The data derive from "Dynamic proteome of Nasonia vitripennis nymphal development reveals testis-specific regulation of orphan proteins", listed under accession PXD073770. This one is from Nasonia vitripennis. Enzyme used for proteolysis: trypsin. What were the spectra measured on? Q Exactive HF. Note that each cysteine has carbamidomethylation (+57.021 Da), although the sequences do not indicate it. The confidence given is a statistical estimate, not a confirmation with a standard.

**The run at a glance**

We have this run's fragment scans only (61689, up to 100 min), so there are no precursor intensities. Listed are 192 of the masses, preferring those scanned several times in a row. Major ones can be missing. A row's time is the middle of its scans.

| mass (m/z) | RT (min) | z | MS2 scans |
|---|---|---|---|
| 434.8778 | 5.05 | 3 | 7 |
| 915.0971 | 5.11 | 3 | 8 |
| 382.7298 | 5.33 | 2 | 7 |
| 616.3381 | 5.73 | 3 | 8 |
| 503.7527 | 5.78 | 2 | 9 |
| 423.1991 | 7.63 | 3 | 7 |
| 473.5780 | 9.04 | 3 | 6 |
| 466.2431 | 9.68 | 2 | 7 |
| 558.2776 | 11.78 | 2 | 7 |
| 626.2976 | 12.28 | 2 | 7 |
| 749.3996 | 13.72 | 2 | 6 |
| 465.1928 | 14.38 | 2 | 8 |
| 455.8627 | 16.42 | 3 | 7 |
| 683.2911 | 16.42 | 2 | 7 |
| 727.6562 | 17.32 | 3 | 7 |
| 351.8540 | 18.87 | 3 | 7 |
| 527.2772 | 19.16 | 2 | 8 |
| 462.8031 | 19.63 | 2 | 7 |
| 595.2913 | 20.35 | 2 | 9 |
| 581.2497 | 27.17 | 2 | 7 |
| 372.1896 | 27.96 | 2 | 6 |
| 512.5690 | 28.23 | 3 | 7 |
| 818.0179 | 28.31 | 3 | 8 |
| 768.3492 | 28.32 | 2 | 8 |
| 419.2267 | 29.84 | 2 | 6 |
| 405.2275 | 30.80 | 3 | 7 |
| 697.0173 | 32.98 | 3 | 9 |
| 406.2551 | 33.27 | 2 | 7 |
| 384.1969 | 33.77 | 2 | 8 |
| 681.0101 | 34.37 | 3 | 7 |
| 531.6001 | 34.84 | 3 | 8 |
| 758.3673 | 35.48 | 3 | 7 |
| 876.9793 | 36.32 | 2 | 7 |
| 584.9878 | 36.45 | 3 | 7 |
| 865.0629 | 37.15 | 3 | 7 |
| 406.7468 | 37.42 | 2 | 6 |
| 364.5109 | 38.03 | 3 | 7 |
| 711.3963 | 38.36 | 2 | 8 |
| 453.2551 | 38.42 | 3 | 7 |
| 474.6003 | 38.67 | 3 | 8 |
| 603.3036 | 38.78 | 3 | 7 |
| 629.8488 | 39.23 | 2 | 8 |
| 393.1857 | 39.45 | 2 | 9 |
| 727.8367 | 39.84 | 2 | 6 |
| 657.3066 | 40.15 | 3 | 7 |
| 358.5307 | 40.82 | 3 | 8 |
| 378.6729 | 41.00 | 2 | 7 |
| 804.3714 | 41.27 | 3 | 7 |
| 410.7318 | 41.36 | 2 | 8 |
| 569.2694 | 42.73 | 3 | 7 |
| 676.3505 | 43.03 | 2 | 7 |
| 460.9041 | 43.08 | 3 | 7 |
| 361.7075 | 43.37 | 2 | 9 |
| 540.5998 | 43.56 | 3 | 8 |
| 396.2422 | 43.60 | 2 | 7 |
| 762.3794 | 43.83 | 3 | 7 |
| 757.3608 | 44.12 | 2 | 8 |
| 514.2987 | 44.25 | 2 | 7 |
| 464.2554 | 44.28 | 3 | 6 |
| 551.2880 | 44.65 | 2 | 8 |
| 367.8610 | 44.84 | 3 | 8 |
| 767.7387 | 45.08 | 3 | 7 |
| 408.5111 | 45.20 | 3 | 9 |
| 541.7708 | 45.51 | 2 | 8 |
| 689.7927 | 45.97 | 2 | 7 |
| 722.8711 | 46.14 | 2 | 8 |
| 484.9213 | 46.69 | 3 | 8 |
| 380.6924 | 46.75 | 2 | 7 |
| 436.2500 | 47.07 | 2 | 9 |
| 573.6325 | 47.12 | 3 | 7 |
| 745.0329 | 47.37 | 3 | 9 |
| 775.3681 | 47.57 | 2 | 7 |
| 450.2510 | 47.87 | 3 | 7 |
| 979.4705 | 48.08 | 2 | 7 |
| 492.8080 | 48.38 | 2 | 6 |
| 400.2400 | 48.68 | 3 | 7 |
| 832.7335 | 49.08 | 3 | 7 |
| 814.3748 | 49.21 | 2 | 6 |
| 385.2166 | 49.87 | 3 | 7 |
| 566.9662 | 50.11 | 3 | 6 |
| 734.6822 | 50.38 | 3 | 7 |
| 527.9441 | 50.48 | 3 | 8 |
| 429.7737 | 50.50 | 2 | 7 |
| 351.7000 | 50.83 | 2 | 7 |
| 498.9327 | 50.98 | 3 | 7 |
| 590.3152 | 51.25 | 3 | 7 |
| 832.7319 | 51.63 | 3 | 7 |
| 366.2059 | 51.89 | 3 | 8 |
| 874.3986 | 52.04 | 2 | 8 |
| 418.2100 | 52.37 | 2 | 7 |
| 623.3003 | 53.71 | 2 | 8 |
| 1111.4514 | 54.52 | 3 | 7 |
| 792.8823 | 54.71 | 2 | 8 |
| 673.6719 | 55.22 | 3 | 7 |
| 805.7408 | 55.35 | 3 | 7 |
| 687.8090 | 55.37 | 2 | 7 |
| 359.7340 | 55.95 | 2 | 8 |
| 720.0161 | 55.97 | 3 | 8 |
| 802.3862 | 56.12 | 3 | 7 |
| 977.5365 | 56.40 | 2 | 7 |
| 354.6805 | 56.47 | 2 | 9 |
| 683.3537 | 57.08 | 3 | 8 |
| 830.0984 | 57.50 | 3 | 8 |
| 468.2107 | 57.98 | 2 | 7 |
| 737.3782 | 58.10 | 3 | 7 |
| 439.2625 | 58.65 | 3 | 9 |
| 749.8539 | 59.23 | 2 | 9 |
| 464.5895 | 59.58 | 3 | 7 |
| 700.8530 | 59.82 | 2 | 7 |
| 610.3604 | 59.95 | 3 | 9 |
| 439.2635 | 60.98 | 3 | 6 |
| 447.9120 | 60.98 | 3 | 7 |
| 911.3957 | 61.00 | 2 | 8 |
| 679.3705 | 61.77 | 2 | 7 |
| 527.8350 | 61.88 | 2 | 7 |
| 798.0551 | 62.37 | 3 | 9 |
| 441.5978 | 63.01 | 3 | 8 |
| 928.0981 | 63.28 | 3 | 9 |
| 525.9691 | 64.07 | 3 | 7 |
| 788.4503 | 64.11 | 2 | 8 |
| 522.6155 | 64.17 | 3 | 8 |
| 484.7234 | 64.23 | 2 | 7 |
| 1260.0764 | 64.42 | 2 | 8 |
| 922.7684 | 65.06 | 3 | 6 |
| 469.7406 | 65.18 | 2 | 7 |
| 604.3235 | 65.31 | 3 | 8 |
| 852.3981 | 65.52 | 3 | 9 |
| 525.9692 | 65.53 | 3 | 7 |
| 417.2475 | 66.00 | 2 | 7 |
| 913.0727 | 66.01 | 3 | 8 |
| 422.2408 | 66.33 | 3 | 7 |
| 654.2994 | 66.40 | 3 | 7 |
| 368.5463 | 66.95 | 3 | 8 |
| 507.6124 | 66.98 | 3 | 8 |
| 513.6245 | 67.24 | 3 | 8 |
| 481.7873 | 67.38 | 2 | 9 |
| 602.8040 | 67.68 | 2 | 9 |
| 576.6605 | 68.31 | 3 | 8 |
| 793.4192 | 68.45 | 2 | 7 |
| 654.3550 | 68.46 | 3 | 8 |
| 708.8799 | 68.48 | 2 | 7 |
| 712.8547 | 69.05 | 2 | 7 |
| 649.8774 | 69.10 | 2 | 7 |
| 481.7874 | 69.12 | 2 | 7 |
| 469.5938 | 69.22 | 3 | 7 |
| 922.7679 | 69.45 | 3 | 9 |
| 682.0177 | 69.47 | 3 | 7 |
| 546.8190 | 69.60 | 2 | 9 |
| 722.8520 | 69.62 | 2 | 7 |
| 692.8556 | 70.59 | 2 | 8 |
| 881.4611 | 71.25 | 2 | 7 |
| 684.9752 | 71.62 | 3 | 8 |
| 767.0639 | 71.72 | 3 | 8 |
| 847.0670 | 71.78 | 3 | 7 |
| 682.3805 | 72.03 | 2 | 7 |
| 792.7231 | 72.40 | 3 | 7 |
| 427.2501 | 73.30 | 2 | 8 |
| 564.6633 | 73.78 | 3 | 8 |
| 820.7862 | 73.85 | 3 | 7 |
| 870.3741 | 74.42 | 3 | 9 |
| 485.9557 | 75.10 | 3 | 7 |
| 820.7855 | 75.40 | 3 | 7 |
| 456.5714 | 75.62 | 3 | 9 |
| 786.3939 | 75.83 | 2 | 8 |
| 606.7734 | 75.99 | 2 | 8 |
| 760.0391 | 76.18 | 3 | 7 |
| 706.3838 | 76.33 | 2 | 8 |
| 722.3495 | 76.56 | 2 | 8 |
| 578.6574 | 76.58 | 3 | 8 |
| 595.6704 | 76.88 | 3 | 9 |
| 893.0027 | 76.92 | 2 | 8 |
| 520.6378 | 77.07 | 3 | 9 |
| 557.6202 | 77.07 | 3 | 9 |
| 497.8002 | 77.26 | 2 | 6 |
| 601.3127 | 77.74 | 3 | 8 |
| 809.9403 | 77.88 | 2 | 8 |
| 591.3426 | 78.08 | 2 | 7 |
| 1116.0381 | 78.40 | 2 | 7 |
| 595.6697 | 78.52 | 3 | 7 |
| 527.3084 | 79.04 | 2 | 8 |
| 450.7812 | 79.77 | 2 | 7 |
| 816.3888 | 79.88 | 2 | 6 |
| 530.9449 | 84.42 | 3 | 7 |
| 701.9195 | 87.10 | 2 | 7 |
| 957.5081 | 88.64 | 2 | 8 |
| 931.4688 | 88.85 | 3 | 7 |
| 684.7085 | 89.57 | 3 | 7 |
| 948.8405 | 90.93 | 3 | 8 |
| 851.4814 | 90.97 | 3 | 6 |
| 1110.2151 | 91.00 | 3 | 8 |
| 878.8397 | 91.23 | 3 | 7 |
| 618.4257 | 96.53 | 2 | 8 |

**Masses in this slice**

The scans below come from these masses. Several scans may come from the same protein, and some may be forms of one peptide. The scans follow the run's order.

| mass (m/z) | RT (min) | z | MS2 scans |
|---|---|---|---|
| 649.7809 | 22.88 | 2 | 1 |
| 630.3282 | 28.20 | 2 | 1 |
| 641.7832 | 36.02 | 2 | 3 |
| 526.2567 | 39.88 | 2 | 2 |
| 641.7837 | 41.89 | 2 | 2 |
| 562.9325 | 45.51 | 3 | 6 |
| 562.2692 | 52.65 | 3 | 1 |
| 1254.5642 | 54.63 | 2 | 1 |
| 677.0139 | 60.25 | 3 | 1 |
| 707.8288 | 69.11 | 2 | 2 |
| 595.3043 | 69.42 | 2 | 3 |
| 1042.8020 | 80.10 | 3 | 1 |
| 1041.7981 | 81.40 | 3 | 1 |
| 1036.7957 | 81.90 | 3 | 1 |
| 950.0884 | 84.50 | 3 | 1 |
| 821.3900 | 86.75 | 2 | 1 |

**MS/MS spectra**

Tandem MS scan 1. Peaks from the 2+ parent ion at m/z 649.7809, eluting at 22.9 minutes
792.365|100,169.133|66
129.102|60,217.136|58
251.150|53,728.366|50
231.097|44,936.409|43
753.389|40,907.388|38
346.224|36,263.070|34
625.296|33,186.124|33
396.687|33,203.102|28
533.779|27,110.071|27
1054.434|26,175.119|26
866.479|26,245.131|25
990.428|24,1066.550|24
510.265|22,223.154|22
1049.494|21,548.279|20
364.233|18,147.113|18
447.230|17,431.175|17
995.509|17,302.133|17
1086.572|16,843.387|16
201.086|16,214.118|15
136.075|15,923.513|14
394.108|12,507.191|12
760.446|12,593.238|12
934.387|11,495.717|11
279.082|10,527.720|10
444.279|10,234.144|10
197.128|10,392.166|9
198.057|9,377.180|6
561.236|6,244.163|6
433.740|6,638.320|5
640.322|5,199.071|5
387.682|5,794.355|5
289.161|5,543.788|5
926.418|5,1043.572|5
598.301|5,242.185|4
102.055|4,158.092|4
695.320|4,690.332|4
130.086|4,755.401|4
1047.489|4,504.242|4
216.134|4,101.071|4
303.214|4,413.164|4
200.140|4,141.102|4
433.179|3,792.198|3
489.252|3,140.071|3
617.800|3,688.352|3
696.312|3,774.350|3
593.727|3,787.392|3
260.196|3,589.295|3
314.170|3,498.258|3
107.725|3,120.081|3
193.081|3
Best match: LMM(+15.99)DPM(+15.99)TGTNR, 99%
What each peak is: 158.092 [y(1)-NH3]; 175.119 [y(1)]; 217.136 [a(2)]; 245.131 [b(2)]; 289.161 [y(2)]; 387.682 [y(7)-H2O++]; 392.166 [b(3)]; 394.108 [int. MM(+15.99)D]; 396.687 [y(7)++]; 447.230 [y(4)]; 495.717 [y(9)-CH4SO++]; 507.191 [b(4)]; 527.720 [y(9)++]; 548.279 [y(5)]; 561.236 [y(10)-CH4SO++]; 593.238 [y(10)++]; 695.320 [y(6)]; 728.366 [y(7)-CH4SO]; 774.350 [y(7)-H2O]; 792.365 [y(7)]; 907.388 [y(8)]; 990.428 [y(9)-CH4SO]; 1054.434 [y(9)]

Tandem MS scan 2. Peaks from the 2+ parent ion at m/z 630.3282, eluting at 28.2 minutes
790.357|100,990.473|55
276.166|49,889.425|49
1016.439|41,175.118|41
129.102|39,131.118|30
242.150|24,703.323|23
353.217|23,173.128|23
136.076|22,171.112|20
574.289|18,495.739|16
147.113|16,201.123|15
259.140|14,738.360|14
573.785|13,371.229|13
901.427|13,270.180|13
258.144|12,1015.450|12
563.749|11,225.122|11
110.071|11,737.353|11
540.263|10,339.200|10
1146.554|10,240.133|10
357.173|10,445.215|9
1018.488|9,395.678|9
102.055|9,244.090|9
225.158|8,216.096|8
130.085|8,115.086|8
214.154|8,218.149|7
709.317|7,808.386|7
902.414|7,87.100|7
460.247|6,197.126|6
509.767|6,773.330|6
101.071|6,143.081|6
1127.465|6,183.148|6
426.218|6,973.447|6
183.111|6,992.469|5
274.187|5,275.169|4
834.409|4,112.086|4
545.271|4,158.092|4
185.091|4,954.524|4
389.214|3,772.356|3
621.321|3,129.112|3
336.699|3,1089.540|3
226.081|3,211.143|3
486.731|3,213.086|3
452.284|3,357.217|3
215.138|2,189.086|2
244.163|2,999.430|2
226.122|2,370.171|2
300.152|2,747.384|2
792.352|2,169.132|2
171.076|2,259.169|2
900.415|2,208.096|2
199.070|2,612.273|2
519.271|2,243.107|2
Best match: IGVTVSYNNHR, 99%
What each peak is: 110.071 [imm(H)]; 112.086 [imm(R-NH3)]; 129.112 [imm(R)]; 136.076 [imm(Y)]; 158.092 [y(1)-NH3]; 171.112 [b(2)]; 173.128 [int. VT-CO]; 175.118 [y(1)]; 183.111 [int. VT-H2O]; 201.123 [int. VT]; 240.133 [int. GVT-H2O]; 258.144 [int. GVT]; 270.180 [b(3)]; 353.217 [b(4)-H2O]; 371.229 [b(4)]; 395.678 [y(6)++]; 426.218 [y(3)]; 445.215 [y(7)++]; 452.284 [b(5)-H2O]; 486.731 [y(8)-H2O++]; 495.739 [y(8)++]; 540.263 [y(4)]; 545.271 [y(9)++]; 573.785 [y(10)++]; 621.321 [precursor-H2O++]; 703.323 [y(5)]; 773.330 [y(6)-NH3]; 790.357 [y(6)]; 889.425 [y(7)]; 973.447 [y(8)-NH3]; 990.473 [y(8)]; 1089.540 [y(9)]; 1146.554 [y(10)]
Probable second peptide in the scan: LQDYYNANGAK [z=2] - 147.113 [y(1)]; 218.149 [y(2)]; 242.150 [b(2)]; 275.169 [y(3)]; 357.173 [b(3)]; 389.214 [y(4)]; 460.247 [y(5)]; 574.289 [y(6)]; 737.353 [y(7)]; 900.415 [y(8)]; 1015.450 [y(9)]

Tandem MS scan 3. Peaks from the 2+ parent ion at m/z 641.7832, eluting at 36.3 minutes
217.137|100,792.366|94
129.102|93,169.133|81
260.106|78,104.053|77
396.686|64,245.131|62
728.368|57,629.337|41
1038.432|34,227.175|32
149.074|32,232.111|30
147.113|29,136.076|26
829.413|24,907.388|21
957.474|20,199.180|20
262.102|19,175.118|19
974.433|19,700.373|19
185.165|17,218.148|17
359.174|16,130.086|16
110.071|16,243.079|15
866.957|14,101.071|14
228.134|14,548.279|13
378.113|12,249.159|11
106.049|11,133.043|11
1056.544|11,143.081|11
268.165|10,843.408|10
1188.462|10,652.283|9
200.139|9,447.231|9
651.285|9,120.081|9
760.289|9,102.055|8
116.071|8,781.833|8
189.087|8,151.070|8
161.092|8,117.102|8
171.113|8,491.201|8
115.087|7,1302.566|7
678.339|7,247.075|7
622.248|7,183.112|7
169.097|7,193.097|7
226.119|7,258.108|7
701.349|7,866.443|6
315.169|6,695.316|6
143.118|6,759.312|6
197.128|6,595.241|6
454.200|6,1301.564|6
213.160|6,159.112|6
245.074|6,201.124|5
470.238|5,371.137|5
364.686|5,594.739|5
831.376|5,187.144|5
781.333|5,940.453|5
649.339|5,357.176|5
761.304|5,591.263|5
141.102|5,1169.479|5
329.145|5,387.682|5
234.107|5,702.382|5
Against scan 1, this peptide measures about 16.00 Da lighter. The peaks in common include that scan's b(2), y(1), y(4), y(5), y(6), y(7), y(7)++ and y(8). Moved by the same mass: that scan's b(4) to 491.201, y(9) to 1038.432.
Best match: LMMDPM(+15.99)TGTNR, 99%
What each peak is: 104.053 [imm(M)]; 175.118 [y(1)]; 217.137 [a(2)]; 245.131 [b(2)]; 364.686 [y(7)-CH4SO++]; 378.113 [int. MMD]; 387.682 [y(7)-H2O++]; 396.686 [y(7)++]; 447.231 [y(4)]; 454.200 [y(8)++]; 491.201 [b(4)]; 548.279 [y(5)]; 695.316 [y(6)]; 728.368 [y(7)-CH4SO]; 792.366 [y(7)]; 907.388 [y(8)]; 974.433 [y(9)-CH4SO]; 1038.432 [y(9)]; 1169.479 [y(10)]

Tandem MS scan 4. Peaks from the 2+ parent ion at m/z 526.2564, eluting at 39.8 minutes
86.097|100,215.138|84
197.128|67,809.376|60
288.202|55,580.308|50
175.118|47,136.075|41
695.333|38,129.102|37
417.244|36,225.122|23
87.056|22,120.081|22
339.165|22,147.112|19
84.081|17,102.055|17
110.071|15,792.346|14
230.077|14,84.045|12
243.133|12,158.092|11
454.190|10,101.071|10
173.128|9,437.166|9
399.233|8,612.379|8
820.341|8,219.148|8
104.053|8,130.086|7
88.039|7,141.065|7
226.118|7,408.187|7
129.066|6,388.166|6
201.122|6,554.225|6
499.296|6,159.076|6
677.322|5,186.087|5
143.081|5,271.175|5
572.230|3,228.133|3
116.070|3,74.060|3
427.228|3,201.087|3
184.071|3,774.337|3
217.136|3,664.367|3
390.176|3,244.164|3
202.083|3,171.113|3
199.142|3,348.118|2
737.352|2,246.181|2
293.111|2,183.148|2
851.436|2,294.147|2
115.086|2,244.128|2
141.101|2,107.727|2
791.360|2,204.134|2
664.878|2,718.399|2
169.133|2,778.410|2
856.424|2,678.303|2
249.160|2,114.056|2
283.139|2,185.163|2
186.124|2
Best match: ELNDYEIR, 99%
What each peak is: 84.045 [imm(E-H2O)]; 86.097 [imm(L/I)]; 87.056 [imm(N)]; 88.039 [imm(D)]; 102.055 [a(1)]; 136.075 [imm(Y)]; 158.092 [y(1)-NH3]; 175.118 [y(1)]; 202.083 [int. ND-CO]; 215.138 [a(2)]; 225.122 [b(2)-H2O]; 228.133 [int. LN]; 230.077 [int. ND]; 243.133 [b(2)]; 271.175 [y(2)-NH3]; 288.202 [y(2)]; 293.111 [int. YE]; 339.165 [b(3)-H2O]; 399.233 [y(3)-H2O]; 417.244 [y(3)]; 454.190 [b(4)-H2O]; 580.308 [y(4)]; 677.322 [y(5)-H2O]; 678.303 [y(5)-NH3]; 695.333 [y(5)]; 791.360 [y(6)-H2O]; 792.346 [y(6)-NH3]; 809.376 [y(6)]

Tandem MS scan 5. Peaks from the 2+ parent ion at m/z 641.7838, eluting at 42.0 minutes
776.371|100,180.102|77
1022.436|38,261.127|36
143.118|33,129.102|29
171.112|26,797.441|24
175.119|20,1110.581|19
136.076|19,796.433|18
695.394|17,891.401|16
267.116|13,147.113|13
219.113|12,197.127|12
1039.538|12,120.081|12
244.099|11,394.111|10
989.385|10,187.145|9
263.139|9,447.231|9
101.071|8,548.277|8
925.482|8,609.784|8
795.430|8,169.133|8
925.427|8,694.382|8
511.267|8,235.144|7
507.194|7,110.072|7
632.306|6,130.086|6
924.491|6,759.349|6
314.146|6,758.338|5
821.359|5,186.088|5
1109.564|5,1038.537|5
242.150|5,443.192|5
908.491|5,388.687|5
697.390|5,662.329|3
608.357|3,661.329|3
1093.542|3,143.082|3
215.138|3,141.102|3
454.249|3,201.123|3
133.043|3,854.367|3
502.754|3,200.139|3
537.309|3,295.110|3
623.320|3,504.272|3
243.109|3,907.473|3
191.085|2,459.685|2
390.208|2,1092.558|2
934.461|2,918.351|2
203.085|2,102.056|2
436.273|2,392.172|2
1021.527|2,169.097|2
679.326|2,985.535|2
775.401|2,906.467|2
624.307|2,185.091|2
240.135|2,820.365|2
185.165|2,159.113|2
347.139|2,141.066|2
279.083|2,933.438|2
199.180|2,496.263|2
Same precursor as scan 3, but 6 min later. A modification may sit on another residue here, which would move the fragments between the two sites. The peaks in common include that scan's y(1), y(4) and y(5).
Best match: LM(+15.99)MDPMTGTNR, 99%
What each peak is: 175.119 [y(1)]; 197.127 [b(2)-CH4SO]; 261.127 [b(2)]; 388.687 [y(7)++]; 390.208 [y(3)]; 392.172 [b(3)]; 394.111 [int. M(+15.99)MD]; 443.192 [b(4)-CH4SO]; 447.231 [y(4)]; 507.194 [b(4)]; 548.277 [y(5)]; 609.784 [precursor-CH4SO++]; 679.326 [y(6)]; 759.349 [y(7)-NH3]; 776.371 [y(7)]; 891.401 [y(8)]; 1022.436 [y(9)]

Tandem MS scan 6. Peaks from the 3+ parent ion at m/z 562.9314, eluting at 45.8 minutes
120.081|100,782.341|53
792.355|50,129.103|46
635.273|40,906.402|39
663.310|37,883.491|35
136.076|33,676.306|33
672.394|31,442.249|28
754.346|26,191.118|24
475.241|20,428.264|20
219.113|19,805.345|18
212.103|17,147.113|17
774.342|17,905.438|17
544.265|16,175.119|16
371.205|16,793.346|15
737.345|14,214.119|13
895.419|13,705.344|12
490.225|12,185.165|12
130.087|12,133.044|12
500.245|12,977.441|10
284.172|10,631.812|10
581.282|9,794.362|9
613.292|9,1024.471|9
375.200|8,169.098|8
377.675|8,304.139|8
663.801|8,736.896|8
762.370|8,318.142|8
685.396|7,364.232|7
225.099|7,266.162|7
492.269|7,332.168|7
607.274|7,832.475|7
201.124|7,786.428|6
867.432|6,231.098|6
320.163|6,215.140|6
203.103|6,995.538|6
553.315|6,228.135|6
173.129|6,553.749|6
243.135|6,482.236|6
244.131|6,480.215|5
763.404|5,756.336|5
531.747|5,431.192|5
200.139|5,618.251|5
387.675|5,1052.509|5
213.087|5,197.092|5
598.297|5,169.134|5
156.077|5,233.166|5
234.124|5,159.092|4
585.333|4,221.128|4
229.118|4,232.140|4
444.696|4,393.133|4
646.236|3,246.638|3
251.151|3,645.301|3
Best match: NRGFCFLEYESHK, 90%
What each peak is: 120.081 [imm(F)]; 129.103 [y(1)-H2O]; 130.087 [y(1)-NH3]; 133.044 [imm(C(cam))]; 136.076 [imm(Y)]; 147.113 [y(1)]; 156.077 [b(3)-NH3++]; 229.118 [b(4)-H2O++]; 266.162 [y(2)-H2O]; 284.172 [y(2)]; 318.142 [b(5)++]; 371.205 [y(3)]; 387.675 [y(6)-H2O++]; 475.241 [b(4)]; 482.236 [y(4)-H2O]; 500.245 [y(4)]; 607.274 [a(5)]; 618.251 [b(5)-NH3]; 635.273 [b(5)]; 645.301 [y(5)-H2O]; 663.310 [y(5)]; 754.346 [a(6)]; 774.342 [y(6)-H2O]; 782.341 [b(6)]; 792.355 [y(6)]; 867.432 [a(7)]; 895.419 [b(7)]; 905.438 [y(7)]; 1024.471 [b(8)]; 1052.509 [y(8)]

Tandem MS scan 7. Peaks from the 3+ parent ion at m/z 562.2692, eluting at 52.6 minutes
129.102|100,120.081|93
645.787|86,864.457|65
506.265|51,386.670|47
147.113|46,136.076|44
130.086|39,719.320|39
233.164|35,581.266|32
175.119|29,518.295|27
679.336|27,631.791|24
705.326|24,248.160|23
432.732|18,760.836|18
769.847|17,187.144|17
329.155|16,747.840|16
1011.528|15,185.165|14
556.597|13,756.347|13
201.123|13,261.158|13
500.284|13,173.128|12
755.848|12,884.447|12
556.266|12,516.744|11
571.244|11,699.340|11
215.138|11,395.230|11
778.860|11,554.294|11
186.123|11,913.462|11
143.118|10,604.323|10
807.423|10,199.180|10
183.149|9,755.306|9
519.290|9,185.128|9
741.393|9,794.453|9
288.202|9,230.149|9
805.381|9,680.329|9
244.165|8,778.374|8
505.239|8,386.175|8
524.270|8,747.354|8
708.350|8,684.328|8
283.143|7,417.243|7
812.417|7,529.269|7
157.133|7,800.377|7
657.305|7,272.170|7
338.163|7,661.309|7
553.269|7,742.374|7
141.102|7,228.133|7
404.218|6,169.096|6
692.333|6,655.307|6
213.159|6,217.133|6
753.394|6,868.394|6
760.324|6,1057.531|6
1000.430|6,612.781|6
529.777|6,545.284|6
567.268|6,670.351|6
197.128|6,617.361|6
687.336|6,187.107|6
Best match: NRDRDDLFEEFTK, 99%
What each peak is: 120.081 [imm(F)]; 129.102 [y(1)-H2O]; 130.086 [y(1)-NH3]; 147.113 [y(1)]; 230.149 [y(2)-H2O]; 248.160 [y(2)]; 329.155 [b(5)++]; 386.175 [b(3)]; 386.670 [b(6)++]; 395.230 [y(3)]; 506.265 [y(4)-H2O]; 516.744 [b(8)++]; 524.270 [y(4)]; 556.266 [precursor-H2O+++]; 556.597 [precursor-NH3+++]; 581.266 [b(9)++]; 645.787 [b(10)++]; 657.305 [b(5)]; 719.320 [b(11)++]; 755.306 [b(6)-NH3]; 760.836 [b(12)-H2O++]; 769.847 [b(12)++]; 800.377 [y(6)]; 868.394 [b(7)-NH3]; 913.462 [y(7)]

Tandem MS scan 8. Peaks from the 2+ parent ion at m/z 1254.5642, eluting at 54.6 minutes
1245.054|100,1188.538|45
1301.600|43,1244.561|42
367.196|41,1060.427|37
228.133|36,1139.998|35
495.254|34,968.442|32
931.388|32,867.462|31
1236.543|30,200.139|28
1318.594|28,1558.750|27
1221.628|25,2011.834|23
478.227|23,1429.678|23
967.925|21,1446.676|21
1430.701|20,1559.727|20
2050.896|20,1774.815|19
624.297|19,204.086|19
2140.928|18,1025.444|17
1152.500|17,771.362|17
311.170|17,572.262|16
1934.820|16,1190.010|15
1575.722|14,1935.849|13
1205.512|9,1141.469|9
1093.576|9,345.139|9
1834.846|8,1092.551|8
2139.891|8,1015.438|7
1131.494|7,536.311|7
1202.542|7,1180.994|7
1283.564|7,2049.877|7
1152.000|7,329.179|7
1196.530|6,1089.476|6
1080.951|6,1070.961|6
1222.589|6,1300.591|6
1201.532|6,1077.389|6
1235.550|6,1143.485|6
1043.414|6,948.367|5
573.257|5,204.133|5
Best match: NLTQDCSEEKLKECFEQYGK at M+2, 99%
What each peak is: 200.139 [a(2)]; 204.133 [y(2)]; 228.133 [b(2)]; 311.170 [b(3)-H2O]; 329.179 [b(3)]; 345.139 [int. TQD]; 367.196 [y(3)]; 478.227 [y(4)-NH3]; 495.254 [y(4)]; 572.262 [b(5)]; 624.297 [y(5)]; 771.362 [y(6)]; 931.388 [y(7)]; 948.367 [b(8)]; 967.925 [y(15)++]; 1025.444 [y(16)++]; 1043.414 [y(8)-NH3]; 1060.427 [y(8)]; 1077.389 [b(9)]; 1080.951 [y(17)-NH3++]; 1089.476 [y(17)++]; 1131.494 [y(18)-NH3++]; 1139.998 [y(18)++]; 1143.485 [b(18)-NH3++]; 1152.000 [b(18)++]; 1152.500 [b(18)++ 13C]; 1188.538 [y(9)]; 1196.530 [y(19)++]; 1205.512 [b(10)]; 1244.561 [precursor-H2O++]; 1245.054 [precursor-NH3++]; 1300.591 [b(11)-H2O]; 1301.600 [y(10)]; 1318.594 [b(11)]; 1429.678 [b(12)-NH3]; 1446.676 [b(12)]; 1558.750 [y(12)]; 1575.722 [b(13)]; 1774.815 [y(14)]; 1934.820 [y(15)]; 2011.834 [b(16)]; 2049.877 [y(16)]; 2050.896 [y(16) 13C]; 2139.891 [b(17)]

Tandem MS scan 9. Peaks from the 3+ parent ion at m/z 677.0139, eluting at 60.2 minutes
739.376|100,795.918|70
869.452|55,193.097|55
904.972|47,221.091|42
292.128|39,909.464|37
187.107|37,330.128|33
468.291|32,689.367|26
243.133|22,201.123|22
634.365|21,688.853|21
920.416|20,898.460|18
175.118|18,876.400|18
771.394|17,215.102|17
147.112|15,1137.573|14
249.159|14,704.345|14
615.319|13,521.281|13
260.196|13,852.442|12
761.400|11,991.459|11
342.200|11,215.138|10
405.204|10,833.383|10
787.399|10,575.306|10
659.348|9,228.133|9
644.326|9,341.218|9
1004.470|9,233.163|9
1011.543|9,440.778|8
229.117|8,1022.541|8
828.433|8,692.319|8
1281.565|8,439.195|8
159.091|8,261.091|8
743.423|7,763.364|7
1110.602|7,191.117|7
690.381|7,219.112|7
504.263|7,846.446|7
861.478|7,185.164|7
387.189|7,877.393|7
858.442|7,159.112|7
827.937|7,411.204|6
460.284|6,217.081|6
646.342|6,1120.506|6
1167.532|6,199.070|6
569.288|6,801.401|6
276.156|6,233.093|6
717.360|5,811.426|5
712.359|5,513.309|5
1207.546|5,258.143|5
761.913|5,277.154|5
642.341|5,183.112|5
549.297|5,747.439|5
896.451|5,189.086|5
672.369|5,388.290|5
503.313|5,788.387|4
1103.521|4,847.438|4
Best match: GYAFITFTNRDAAQQAVR, 99%
What each peak is: 175.118 [y(1)]; 193.097 [a(2)]; 221.091 [b(2)]; 292.128 [b(3)]; 411.204 [a(4)]; 439.195 [b(4)]; 615.319 [y(11)++]; 688.853 [y(12)++]; 739.376 [y(13)++]; 787.399 [y(14)-NH3++]; 795.918 [y(14)++]; 858.442 [y(8)]; 869.452 [y(15)++]; 896.451 [y(16)-NH3++]; 904.972 [y(16)++]
Probable second peptide in the scan: IEVISVEDPPVR [z=2] - 243.133 [b(2)]; 342.200 [b(3)]; 468.291 [y(4)]; 712.359 [y(6)]; 811.426 [y(7)]; 898.460 [y(8)]; 1011.543 [y(9)]

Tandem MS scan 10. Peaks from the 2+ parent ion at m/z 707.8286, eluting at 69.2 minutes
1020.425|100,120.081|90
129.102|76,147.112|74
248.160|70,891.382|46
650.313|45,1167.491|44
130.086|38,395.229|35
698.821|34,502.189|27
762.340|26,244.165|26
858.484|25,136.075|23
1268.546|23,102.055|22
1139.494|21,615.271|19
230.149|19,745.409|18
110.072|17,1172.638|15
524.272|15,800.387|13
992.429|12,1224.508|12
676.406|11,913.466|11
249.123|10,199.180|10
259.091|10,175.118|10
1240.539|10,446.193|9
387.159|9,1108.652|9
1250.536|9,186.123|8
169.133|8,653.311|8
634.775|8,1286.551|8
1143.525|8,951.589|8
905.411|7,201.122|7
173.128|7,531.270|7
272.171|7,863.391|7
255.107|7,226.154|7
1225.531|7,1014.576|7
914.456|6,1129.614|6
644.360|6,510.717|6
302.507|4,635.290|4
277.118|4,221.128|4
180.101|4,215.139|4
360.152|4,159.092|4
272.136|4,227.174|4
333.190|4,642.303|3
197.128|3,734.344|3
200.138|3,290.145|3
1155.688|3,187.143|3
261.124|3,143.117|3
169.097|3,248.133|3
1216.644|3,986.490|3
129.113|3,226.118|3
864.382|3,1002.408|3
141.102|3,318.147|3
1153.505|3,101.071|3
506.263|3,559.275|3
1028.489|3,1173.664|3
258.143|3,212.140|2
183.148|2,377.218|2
Against scan 7, this peptide measures about 270.14 Da lighter. Recurring here: that scan's y(1), y(2), y(3), y(4), y(6) and y(7). Shifted by that mass, divided by the ion's charge: that scan's b(5) to 387.159 (b(3) here), b(9)++ to 446.193 (b(7)++ here), b(10)++ to 510.717 (b(8)++ here), b(12)++ to 634.775 (b(10)++ here).
Best match: DRDDLFEEFTK, 99%
What each peak is: 102.055 [imm(E)]; 120.081 [imm(F)]; 129.102 [y(1)-H2O]; 129.113 [imm(R)]; 130.086 [y(1)-NH3]; 147.112 [y(1)]; 221.128 [int. FT-CO]; 230.149 [y(2)-H2O]; 248.160 [y(2)]; 249.123 [int. FT]; 255.107 [b(2)-NH3]; 259.091 [int. EE]; 272.136 [b(2)]; 277.118 [int. FE]; 377.218 [y(3)-H2O]; 387.159 [b(3)]; 395.229 [y(3)]; 446.193 [b(7)++]; 502.189 [b(4)]; 506.263 [y(4)-H2O]; 510.717 [b(8)++]; 524.272 [y(4)]; 615.271 [b(5)]; 634.775 [b(10)++]; 650.313 [y(10)++]; 653.311 [y(5)]; 698.821 [precursor-H2O++]; 734.344 [a(6)]; 762.340 [b(6)]; 800.387 [y(6)]; 863.391 [a(7)]; 891.382 [b(7)]; 913.466 [y(7)]; 992.429 [a(8)]; 1002.408 [b(8)-H2O]; 1020.425 [b(8)]; 1028.489 [y(8)]; 1139.494 [a(9)]; 1143.525 [y(9)]; 1167.491 [b(9)]; 1240.539 [a(10)]; 1250.536 [b(10)-H2O]; 1268.546 [b(10)]

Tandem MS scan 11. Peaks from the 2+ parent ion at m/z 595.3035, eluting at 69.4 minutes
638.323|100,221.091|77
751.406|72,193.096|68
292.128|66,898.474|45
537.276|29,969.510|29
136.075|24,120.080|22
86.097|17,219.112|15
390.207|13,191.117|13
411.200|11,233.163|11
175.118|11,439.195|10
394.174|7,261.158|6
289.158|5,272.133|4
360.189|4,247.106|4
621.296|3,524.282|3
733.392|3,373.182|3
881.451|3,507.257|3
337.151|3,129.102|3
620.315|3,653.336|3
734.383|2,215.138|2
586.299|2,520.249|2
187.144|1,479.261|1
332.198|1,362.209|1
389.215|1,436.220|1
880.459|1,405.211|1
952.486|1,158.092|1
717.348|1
Against scan 9, this peptide measures about 839.43 Da lighter. Recurring here: that scan's b(2), b(3), b(4) and y(1).
Best match: GYAFITFTNR, 99%
What each peak is: 86.097 [imm(L/I)]; 120.080 [imm(F)]; 136.075 [imm(Y)]; 158.092 [y(1)-NH3]; 175.118 [y(1)]; 187.144 [int. IT-CO]; 191.117 [int. AF-CO]; 193.096 [a(2)]; 215.138 [int. IT]; 219.112 [int. AF]; 221.091 [b(2)]; 233.163 [int. FI-CO]; 261.158 [int. FI]; 272.133 [y(2)-NH3]; 289.158 [y(2)]; 292.128 [b(3)]; 332.198 [int. AFI]; 362.209 [int. FIT]; 373.182 [y(3)-NH3]; 390.207 [y(3)]; 411.200 [a(4)]; 439.195 [b(4)]; 520.249 [y(4)-NH3]; 537.276 [y(4)]; 586.299 [precursor-H2O++]; 620.315 [y(5)-H2O]; 621.296 [y(5)-NH3]; 638.323 [y(5)]; 733.392 [y(6)-H2O]; 734.383 [y(6)-NH3]; 751.406 [y(6)]; 880.459 [y(7)-H2O]; 881.451 [y(7)-NH3]; 898.474 [y(7)]; 952.486 [y(8)-NH3]; 969.510 [y(8)]

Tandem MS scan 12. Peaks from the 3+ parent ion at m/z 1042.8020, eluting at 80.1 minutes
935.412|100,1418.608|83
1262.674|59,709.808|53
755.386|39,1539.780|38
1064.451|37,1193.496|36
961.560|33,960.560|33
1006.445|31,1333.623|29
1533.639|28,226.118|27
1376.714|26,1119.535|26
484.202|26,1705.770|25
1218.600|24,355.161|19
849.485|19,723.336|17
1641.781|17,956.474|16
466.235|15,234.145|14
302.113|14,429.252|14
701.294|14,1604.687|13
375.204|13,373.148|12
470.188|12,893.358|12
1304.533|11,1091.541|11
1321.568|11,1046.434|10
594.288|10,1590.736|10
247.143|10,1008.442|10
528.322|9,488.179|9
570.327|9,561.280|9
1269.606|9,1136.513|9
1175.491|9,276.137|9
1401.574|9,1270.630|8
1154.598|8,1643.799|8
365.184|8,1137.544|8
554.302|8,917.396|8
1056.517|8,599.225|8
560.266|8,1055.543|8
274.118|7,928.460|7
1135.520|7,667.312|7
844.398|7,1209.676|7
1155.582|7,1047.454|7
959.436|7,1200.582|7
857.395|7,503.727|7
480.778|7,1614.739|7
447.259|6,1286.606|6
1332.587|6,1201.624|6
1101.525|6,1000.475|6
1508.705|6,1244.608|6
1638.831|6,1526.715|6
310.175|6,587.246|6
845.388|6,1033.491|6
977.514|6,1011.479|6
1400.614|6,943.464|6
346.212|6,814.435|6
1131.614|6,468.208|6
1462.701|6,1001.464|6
Best match: M(+15.99)KVWGCDIIVDWADPQEEPDEQTMSK at M+3, 99%
What each peak is: 226.118 [int. PQ]; 234.145 [y(2)]; 274.118 [int. DW-CO]; 276.137 [b(2)]; 302.113 [int. DW]; 355.161 [int. PQE]; 365.184 [y(3)]; 373.148 [int. DWA]; 375.204 [b(3)]; 466.235 [y(4)]; 468.208 [y(8)++]; 470.188 [int. DPQE]; 484.202 [int. PQEE]; 488.179 [int. DWAD]; 503.727 [b(8)++]; 560.266 [b(9)++]; 561.280 [b(4)]; 594.288 [y(5)]; 667.312 [b(11)++]; 701.294 [y(12)-NH3++]; 709.808 [y(12)++]; 723.336 [y(6)]; 893.358 [b(7)]; 917.396 [y(8)-H2O]; 935.412 [y(8)]; 1006.445 [b(8)]; 1046.434 [y(9)-H2O]; 1064.451 [y(9)]; 1091.541 [a(9)]; 1101.525 [b(9)-H2O]; 1119.535 [b(9)]; 1154.598 [b(10)-CH4SO]; 1175.491 [y(10)-H2O]; 1193.496 [y(10)]; 1200.582 [b(10)-H2O]; 1218.600 [b(10)]; 1304.533 [y(11)-NH3]; 1321.568 [y(11)]; 1333.623 [b(11)]; 1400.614 [y(12)-H2O]; 1401.574 [y(12)-NH3]; 1418.608 [y(12)]; 1533.639 [y(13)]; 1590.736 [b(13)]; 1604.687 [y(14)]; 1705.770 [b(14)]

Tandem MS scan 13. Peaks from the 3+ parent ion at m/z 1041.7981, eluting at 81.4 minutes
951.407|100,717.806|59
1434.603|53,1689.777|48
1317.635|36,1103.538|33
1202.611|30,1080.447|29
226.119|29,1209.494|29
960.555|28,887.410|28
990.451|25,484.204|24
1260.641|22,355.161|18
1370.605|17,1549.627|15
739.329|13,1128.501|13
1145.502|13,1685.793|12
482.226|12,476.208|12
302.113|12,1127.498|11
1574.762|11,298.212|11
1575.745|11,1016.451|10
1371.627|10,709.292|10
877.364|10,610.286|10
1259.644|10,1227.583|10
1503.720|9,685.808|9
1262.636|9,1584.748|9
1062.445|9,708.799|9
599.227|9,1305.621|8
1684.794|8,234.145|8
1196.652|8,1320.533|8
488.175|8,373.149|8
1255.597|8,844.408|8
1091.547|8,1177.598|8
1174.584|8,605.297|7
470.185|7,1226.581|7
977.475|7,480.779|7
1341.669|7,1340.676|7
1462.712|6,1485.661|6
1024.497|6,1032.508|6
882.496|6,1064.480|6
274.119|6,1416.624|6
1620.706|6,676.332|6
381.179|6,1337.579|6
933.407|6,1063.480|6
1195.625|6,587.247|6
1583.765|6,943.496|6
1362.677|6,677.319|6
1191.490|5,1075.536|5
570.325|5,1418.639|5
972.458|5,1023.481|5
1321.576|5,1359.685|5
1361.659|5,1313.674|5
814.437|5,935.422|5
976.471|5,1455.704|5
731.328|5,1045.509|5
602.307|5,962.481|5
Best match: MKVWGCDIIVDWADPQEEPDEQTM(+15.99)SK, 99%
What each peak is: 226.119 [int. PQ]; 234.145 [y(2)]; 274.119 [int. DW-CO]; 302.113 [int. DW]; 355.161 [int. PQE]; 373.149 [int. DWA]; 381.179 [y(3)]; 470.185 [int. DPQE]; 476.208 [y(8)++]; 482.226 [y(4)]; 484.204 [int. PQEE]; 488.175 [int. DWAD]; 602.307 [b(5)]; 610.286 [y(5)]; 685.808 [y(12)-CH4SO++]; 708.799 [y(12)-H2O++]; 709.292 [y(12)-NH3++]; 717.806 [y(12)++]; 739.329 [y(6)]; 877.364 [b(7)]; 887.410 [y(8)-CH4SO]; 933.407 [y(8)-H2O]; 951.407 [y(8)]; 990.451 [b(8)]; 1016.451 [y(9)-CH4SO]; 1062.445 [y(9)-H2O]; 1075.536 [a(9)]; 1080.447 [y(9)]; 1103.538 [b(9)]; 1145.502 [y(10)-CH4SO]; 1191.490 [y(10)-H2O]; 1202.611 [b(10)]; 1209.494 [y(10)]; 1317.635 [b(11)]; 1320.533 [y(11)-NH3]; 1321.576 [b(22)++]; 1370.605 [y(12)-CH4SO]; 1434.603 [y(12)]; 1503.720 [b(12)]; 1549.627 [y(13)]; 1574.762 [b(13)]; 1689.777 [b(14)]

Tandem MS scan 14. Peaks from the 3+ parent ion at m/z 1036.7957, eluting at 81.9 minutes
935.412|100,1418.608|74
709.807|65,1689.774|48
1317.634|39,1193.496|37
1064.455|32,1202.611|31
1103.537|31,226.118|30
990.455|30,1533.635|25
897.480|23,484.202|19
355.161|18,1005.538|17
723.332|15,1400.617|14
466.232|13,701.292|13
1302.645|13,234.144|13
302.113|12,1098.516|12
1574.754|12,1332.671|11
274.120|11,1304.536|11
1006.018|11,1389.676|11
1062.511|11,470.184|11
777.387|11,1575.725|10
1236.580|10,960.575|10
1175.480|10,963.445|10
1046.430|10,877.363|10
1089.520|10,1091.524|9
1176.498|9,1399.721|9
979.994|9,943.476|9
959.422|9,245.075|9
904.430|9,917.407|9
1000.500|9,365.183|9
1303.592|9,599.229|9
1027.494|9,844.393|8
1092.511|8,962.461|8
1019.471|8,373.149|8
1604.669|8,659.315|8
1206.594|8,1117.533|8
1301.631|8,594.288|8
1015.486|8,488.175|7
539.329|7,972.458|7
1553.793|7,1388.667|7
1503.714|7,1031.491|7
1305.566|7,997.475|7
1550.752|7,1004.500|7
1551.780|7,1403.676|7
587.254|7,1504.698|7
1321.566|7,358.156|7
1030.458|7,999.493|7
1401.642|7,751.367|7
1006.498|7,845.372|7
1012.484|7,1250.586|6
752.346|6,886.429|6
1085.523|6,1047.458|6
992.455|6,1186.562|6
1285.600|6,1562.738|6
Best match: MKVWGCDIIVDWADPQEEPDEQTMSK at M+1, 99%
What each peak is: 226.118 [int. PQ]; 234.144 [y(2)]; 245.075 [int. DE]; 274.120 [int. DW-CO]; 302.113 [int. DW]; 355.161 [int. PQE]; 365.183 [y(3)]; 373.149 [int. DWA]; 466.232 [y(4)]; 470.184 [int. DPQE]; 484.202 [int. PQEE]; 488.175 [int. DWAD]; 594.288 [y(5)]; 659.315 [b(11)++]; 701.292 [y(12)-NH3++]; 709.807 [y(12)++]; 723.332 [y(6)]; 877.363 [b(7)]; 917.407 [y(8)-H2O]; 935.412 [y(8)]; 962.461 [a(8)]; 990.455 [b(8)]; 1030.458 [precursor-H2O+++]; 1064.455 [y(9)]; 1085.523 [b(9)-H2O]; 1103.537 [b(9)]; 1175.480 [y(10)-H2O]; 1193.496 [y(10)]; 1202.611 [b(10)]; 1304.536 [y(11)-NH3]; 1317.634 [b(11)]; 1321.566 [y(11)]; 1418.608 [y(12)]; 1503.714 [b(12)]; 1533.635 [y(13)]; 1574.754 [b(13)]; 1604.669 [y(14)]; 1689.774 [b(14)]

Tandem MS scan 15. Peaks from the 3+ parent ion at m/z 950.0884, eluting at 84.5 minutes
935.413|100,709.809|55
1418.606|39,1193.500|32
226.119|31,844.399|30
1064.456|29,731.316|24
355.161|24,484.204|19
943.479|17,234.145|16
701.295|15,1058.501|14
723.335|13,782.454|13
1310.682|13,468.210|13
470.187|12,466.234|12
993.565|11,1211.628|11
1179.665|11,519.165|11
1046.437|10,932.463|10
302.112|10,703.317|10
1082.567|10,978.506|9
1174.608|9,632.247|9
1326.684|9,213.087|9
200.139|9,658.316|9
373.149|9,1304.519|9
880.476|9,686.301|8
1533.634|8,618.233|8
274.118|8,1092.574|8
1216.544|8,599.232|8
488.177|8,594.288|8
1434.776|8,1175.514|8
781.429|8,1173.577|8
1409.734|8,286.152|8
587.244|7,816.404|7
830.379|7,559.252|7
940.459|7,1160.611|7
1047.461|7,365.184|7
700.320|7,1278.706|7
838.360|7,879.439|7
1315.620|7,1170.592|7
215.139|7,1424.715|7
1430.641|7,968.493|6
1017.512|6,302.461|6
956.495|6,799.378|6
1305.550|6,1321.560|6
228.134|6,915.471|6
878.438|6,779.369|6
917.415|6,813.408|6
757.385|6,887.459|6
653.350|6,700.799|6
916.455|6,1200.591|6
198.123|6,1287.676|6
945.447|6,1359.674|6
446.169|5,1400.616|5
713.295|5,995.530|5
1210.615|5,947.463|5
Best match: VWGCDIIVDWADPQEEPDEQTMSK, 99%
What each peak is: 198.123 [int. PQ-CO]; 213.087 [int. DP]; 226.119 [int. PQ]; 234.145 [y(2)]; 274.118 [int. DW-CO]; 286.152 [b(2)]; 302.112 [int. DW]; 355.161 [int. PQE]; 365.184 [y(3)]; 373.149 [int. DWA]; 446.169 [int. GCDI]; 466.234 [y(4)]; 468.210 [y(8)++]; 470.187 [int. DPQE]; 484.204 [int. PQEE]; 488.177 [int. DWAD]; 519.165 [int. WGCD]; 594.288 [y(5)]; 618.233 [b(5)]; 700.799 [y(12)-H2O++]; 701.295 [y(12)-NH3++]; 709.809 [y(12)++]; 723.335 [y(6)]; 731.316 [b(6)]; 816.404 [a(7)]; 838.360 [y(7)]; 844.399 [b(7)]; 915.471 [a(8)]; 935.413 [y(8)]; 943.479 [b(8)]; 1046.437 [y(9)-H2O]; 1058.501 [b(9)]; 1064.456 [y(9)]; 1193.500 [y(10)]; 1304.519 [y(11)-NH3]; 1315.620 [b(11)]; 1321.560 [y(11)]; 1400.616 [y(12)-H2O]; 1418.606 [y(12)]; 1430.641 [b(12)]; 1533.634 [y(13)]

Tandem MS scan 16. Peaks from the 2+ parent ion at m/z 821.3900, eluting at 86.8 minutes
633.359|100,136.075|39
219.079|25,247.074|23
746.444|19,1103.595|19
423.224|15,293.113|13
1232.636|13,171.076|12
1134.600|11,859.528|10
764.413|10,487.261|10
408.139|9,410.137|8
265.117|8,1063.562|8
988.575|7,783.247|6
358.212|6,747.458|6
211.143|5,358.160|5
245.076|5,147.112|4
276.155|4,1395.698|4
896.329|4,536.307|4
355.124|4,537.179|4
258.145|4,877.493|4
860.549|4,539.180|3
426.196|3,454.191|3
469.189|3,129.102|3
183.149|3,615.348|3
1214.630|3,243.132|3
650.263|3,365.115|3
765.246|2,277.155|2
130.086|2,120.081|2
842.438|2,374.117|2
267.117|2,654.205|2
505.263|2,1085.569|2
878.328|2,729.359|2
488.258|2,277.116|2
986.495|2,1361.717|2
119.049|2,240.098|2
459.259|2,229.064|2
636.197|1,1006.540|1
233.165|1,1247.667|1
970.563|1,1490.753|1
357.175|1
Best match: DMYEDELIPLFEK, 99%
What each peak is: 120.081 [imm(F)]; 129.102 [y(1)-H2O]; 130.086 [y(1)-NH3]; 136.075 [imm(Y)]; 147.112 [y(1)]; 183.149 [int. IP-CO]; 211.143 [int. IP]; 219.079 [a(2)]; 229.064 [b(2)-H2O]; 243.132 [int. EL]; 245.076 [int. ED]; 247.074 [b(2)]; 258.145 [y(2)-H2O]; 265.117 [int. YE-CO]; 276.155 [y(2)]; 277.116 [int. FE]; 293.113 [int. YE]; 358.160 [int. DEL]; 358.212 [int. PLF]; 374.117 [int. EDE]; 408.139 [int. YED]; 410.137 [b(3)]; 423.224 [y(3)]; 536.307 [y(4)]; 537.179 [int. YEDE]; 539.180 [b(4)]; 615.348 [y(5)-H2O]; 633.359 [y(5)]; 636.197 [b(5)-H2O]; 654.205 [b(5)]; 746.444 [y(6)]; 783.247 [b(6)]; 859.528 [y(7)]; 878.328 [b(7)-H2O]; 896.329 [b(7)]; 970.563 [y(8)-H2O]; 988.575 [y(8)]; 1103.595 [y(9)]; 1214.630 [y(10)-H2O]; 1232.636 [y(10)]; 1395.698 [y(11)]
Probable second peptide in the scan: QQDVIYLLENIAGELPNQHLR [z=3] - 764.413 [y(6)]; 877.493 [y(7)]; 1006.540 [y(8)]; 1063.562 [y(9)]; 1134.600 [y(10)]; 1361.717 [y(12)]

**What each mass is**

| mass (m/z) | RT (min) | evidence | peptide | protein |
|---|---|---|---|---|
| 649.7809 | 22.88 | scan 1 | LMM(+15.99)DPM(+15.99)TGTNR | RRM domain-containing protein (A0A7M7QTA2) |
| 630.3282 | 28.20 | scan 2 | IGVTVSYNNHR | RRM domain-containing protein (A0A7M7QTA2) |
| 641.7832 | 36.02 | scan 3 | LMMDPM(+15.99)TGTNR | RRM domain-containing protein (A0A7M7QTA2) |
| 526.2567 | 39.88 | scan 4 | ELNDYEIR | RRM domain-containing protein (A0A7M7QTA2) |
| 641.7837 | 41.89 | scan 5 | LM(+15.99)MDPMTGTNR | RRM domain-containing protein (A0A7M7QTA2) |
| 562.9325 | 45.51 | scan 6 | NRGFCFLEYESHK | RRM domain-containing protein (A0A7M7QTA2) |
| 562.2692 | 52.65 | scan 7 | NRDRDDLFEEFTK | RRM domain-containing protein (A0A7M7QTA2) |
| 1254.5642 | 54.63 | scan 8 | NLTQDCSEEKLKECFEQYGK at M+2 | RRM domain-containing protein (A0A7M7QTA2) |
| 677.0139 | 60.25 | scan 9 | GYAFITFTNRDAAQQAVR | RRM domain-containing protein (A0A7M7QTA2) |
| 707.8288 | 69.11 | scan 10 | DRDDLFEEFTK | RRM domain-containing protein (A0A7M7QTA2) |
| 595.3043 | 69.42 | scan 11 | GYAFITFTNR | RRM domain-containing protein (A0A7M7QTA2) |
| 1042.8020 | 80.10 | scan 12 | M(+15.99)KVWGCDIIVDWADPQEEPDEQTMSK at M+3 | RRM domain-containing protein (A0A7M7QTA2) |
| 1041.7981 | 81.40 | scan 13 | MKVWGCDIIVDWADPQEEPDEQTM(+15.99)SK | RRM domain-containing protein (A0A7M7QTA2) |
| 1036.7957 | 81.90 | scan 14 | MKVWGCDIIVDWADPQEEPDEQTMSK at M+1 | RRM domain-containing protein (A0A7M7QTA2) |
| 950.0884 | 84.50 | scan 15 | VWGCDIIVDWADPQEEPDEQTMSK | RRM domain-containing protein (A0A7M7QTA2) |
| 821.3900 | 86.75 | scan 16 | DMYEDELIPLFEK | RRM domain-containing protein (A0A7M7QTA2) |

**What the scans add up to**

- Scans 1, 2, 3, 4, 5, 6, 7, 8, 9, 10, 11, 12, 13, 14, 15 and 16: 12 peptides of RRM domain-containing protein (A0A7M7QTA2). These scans cover residues 248-260, 269-305, 310-320, 329-341, 361-373, 387-412 and 420-439 of its 652 residues.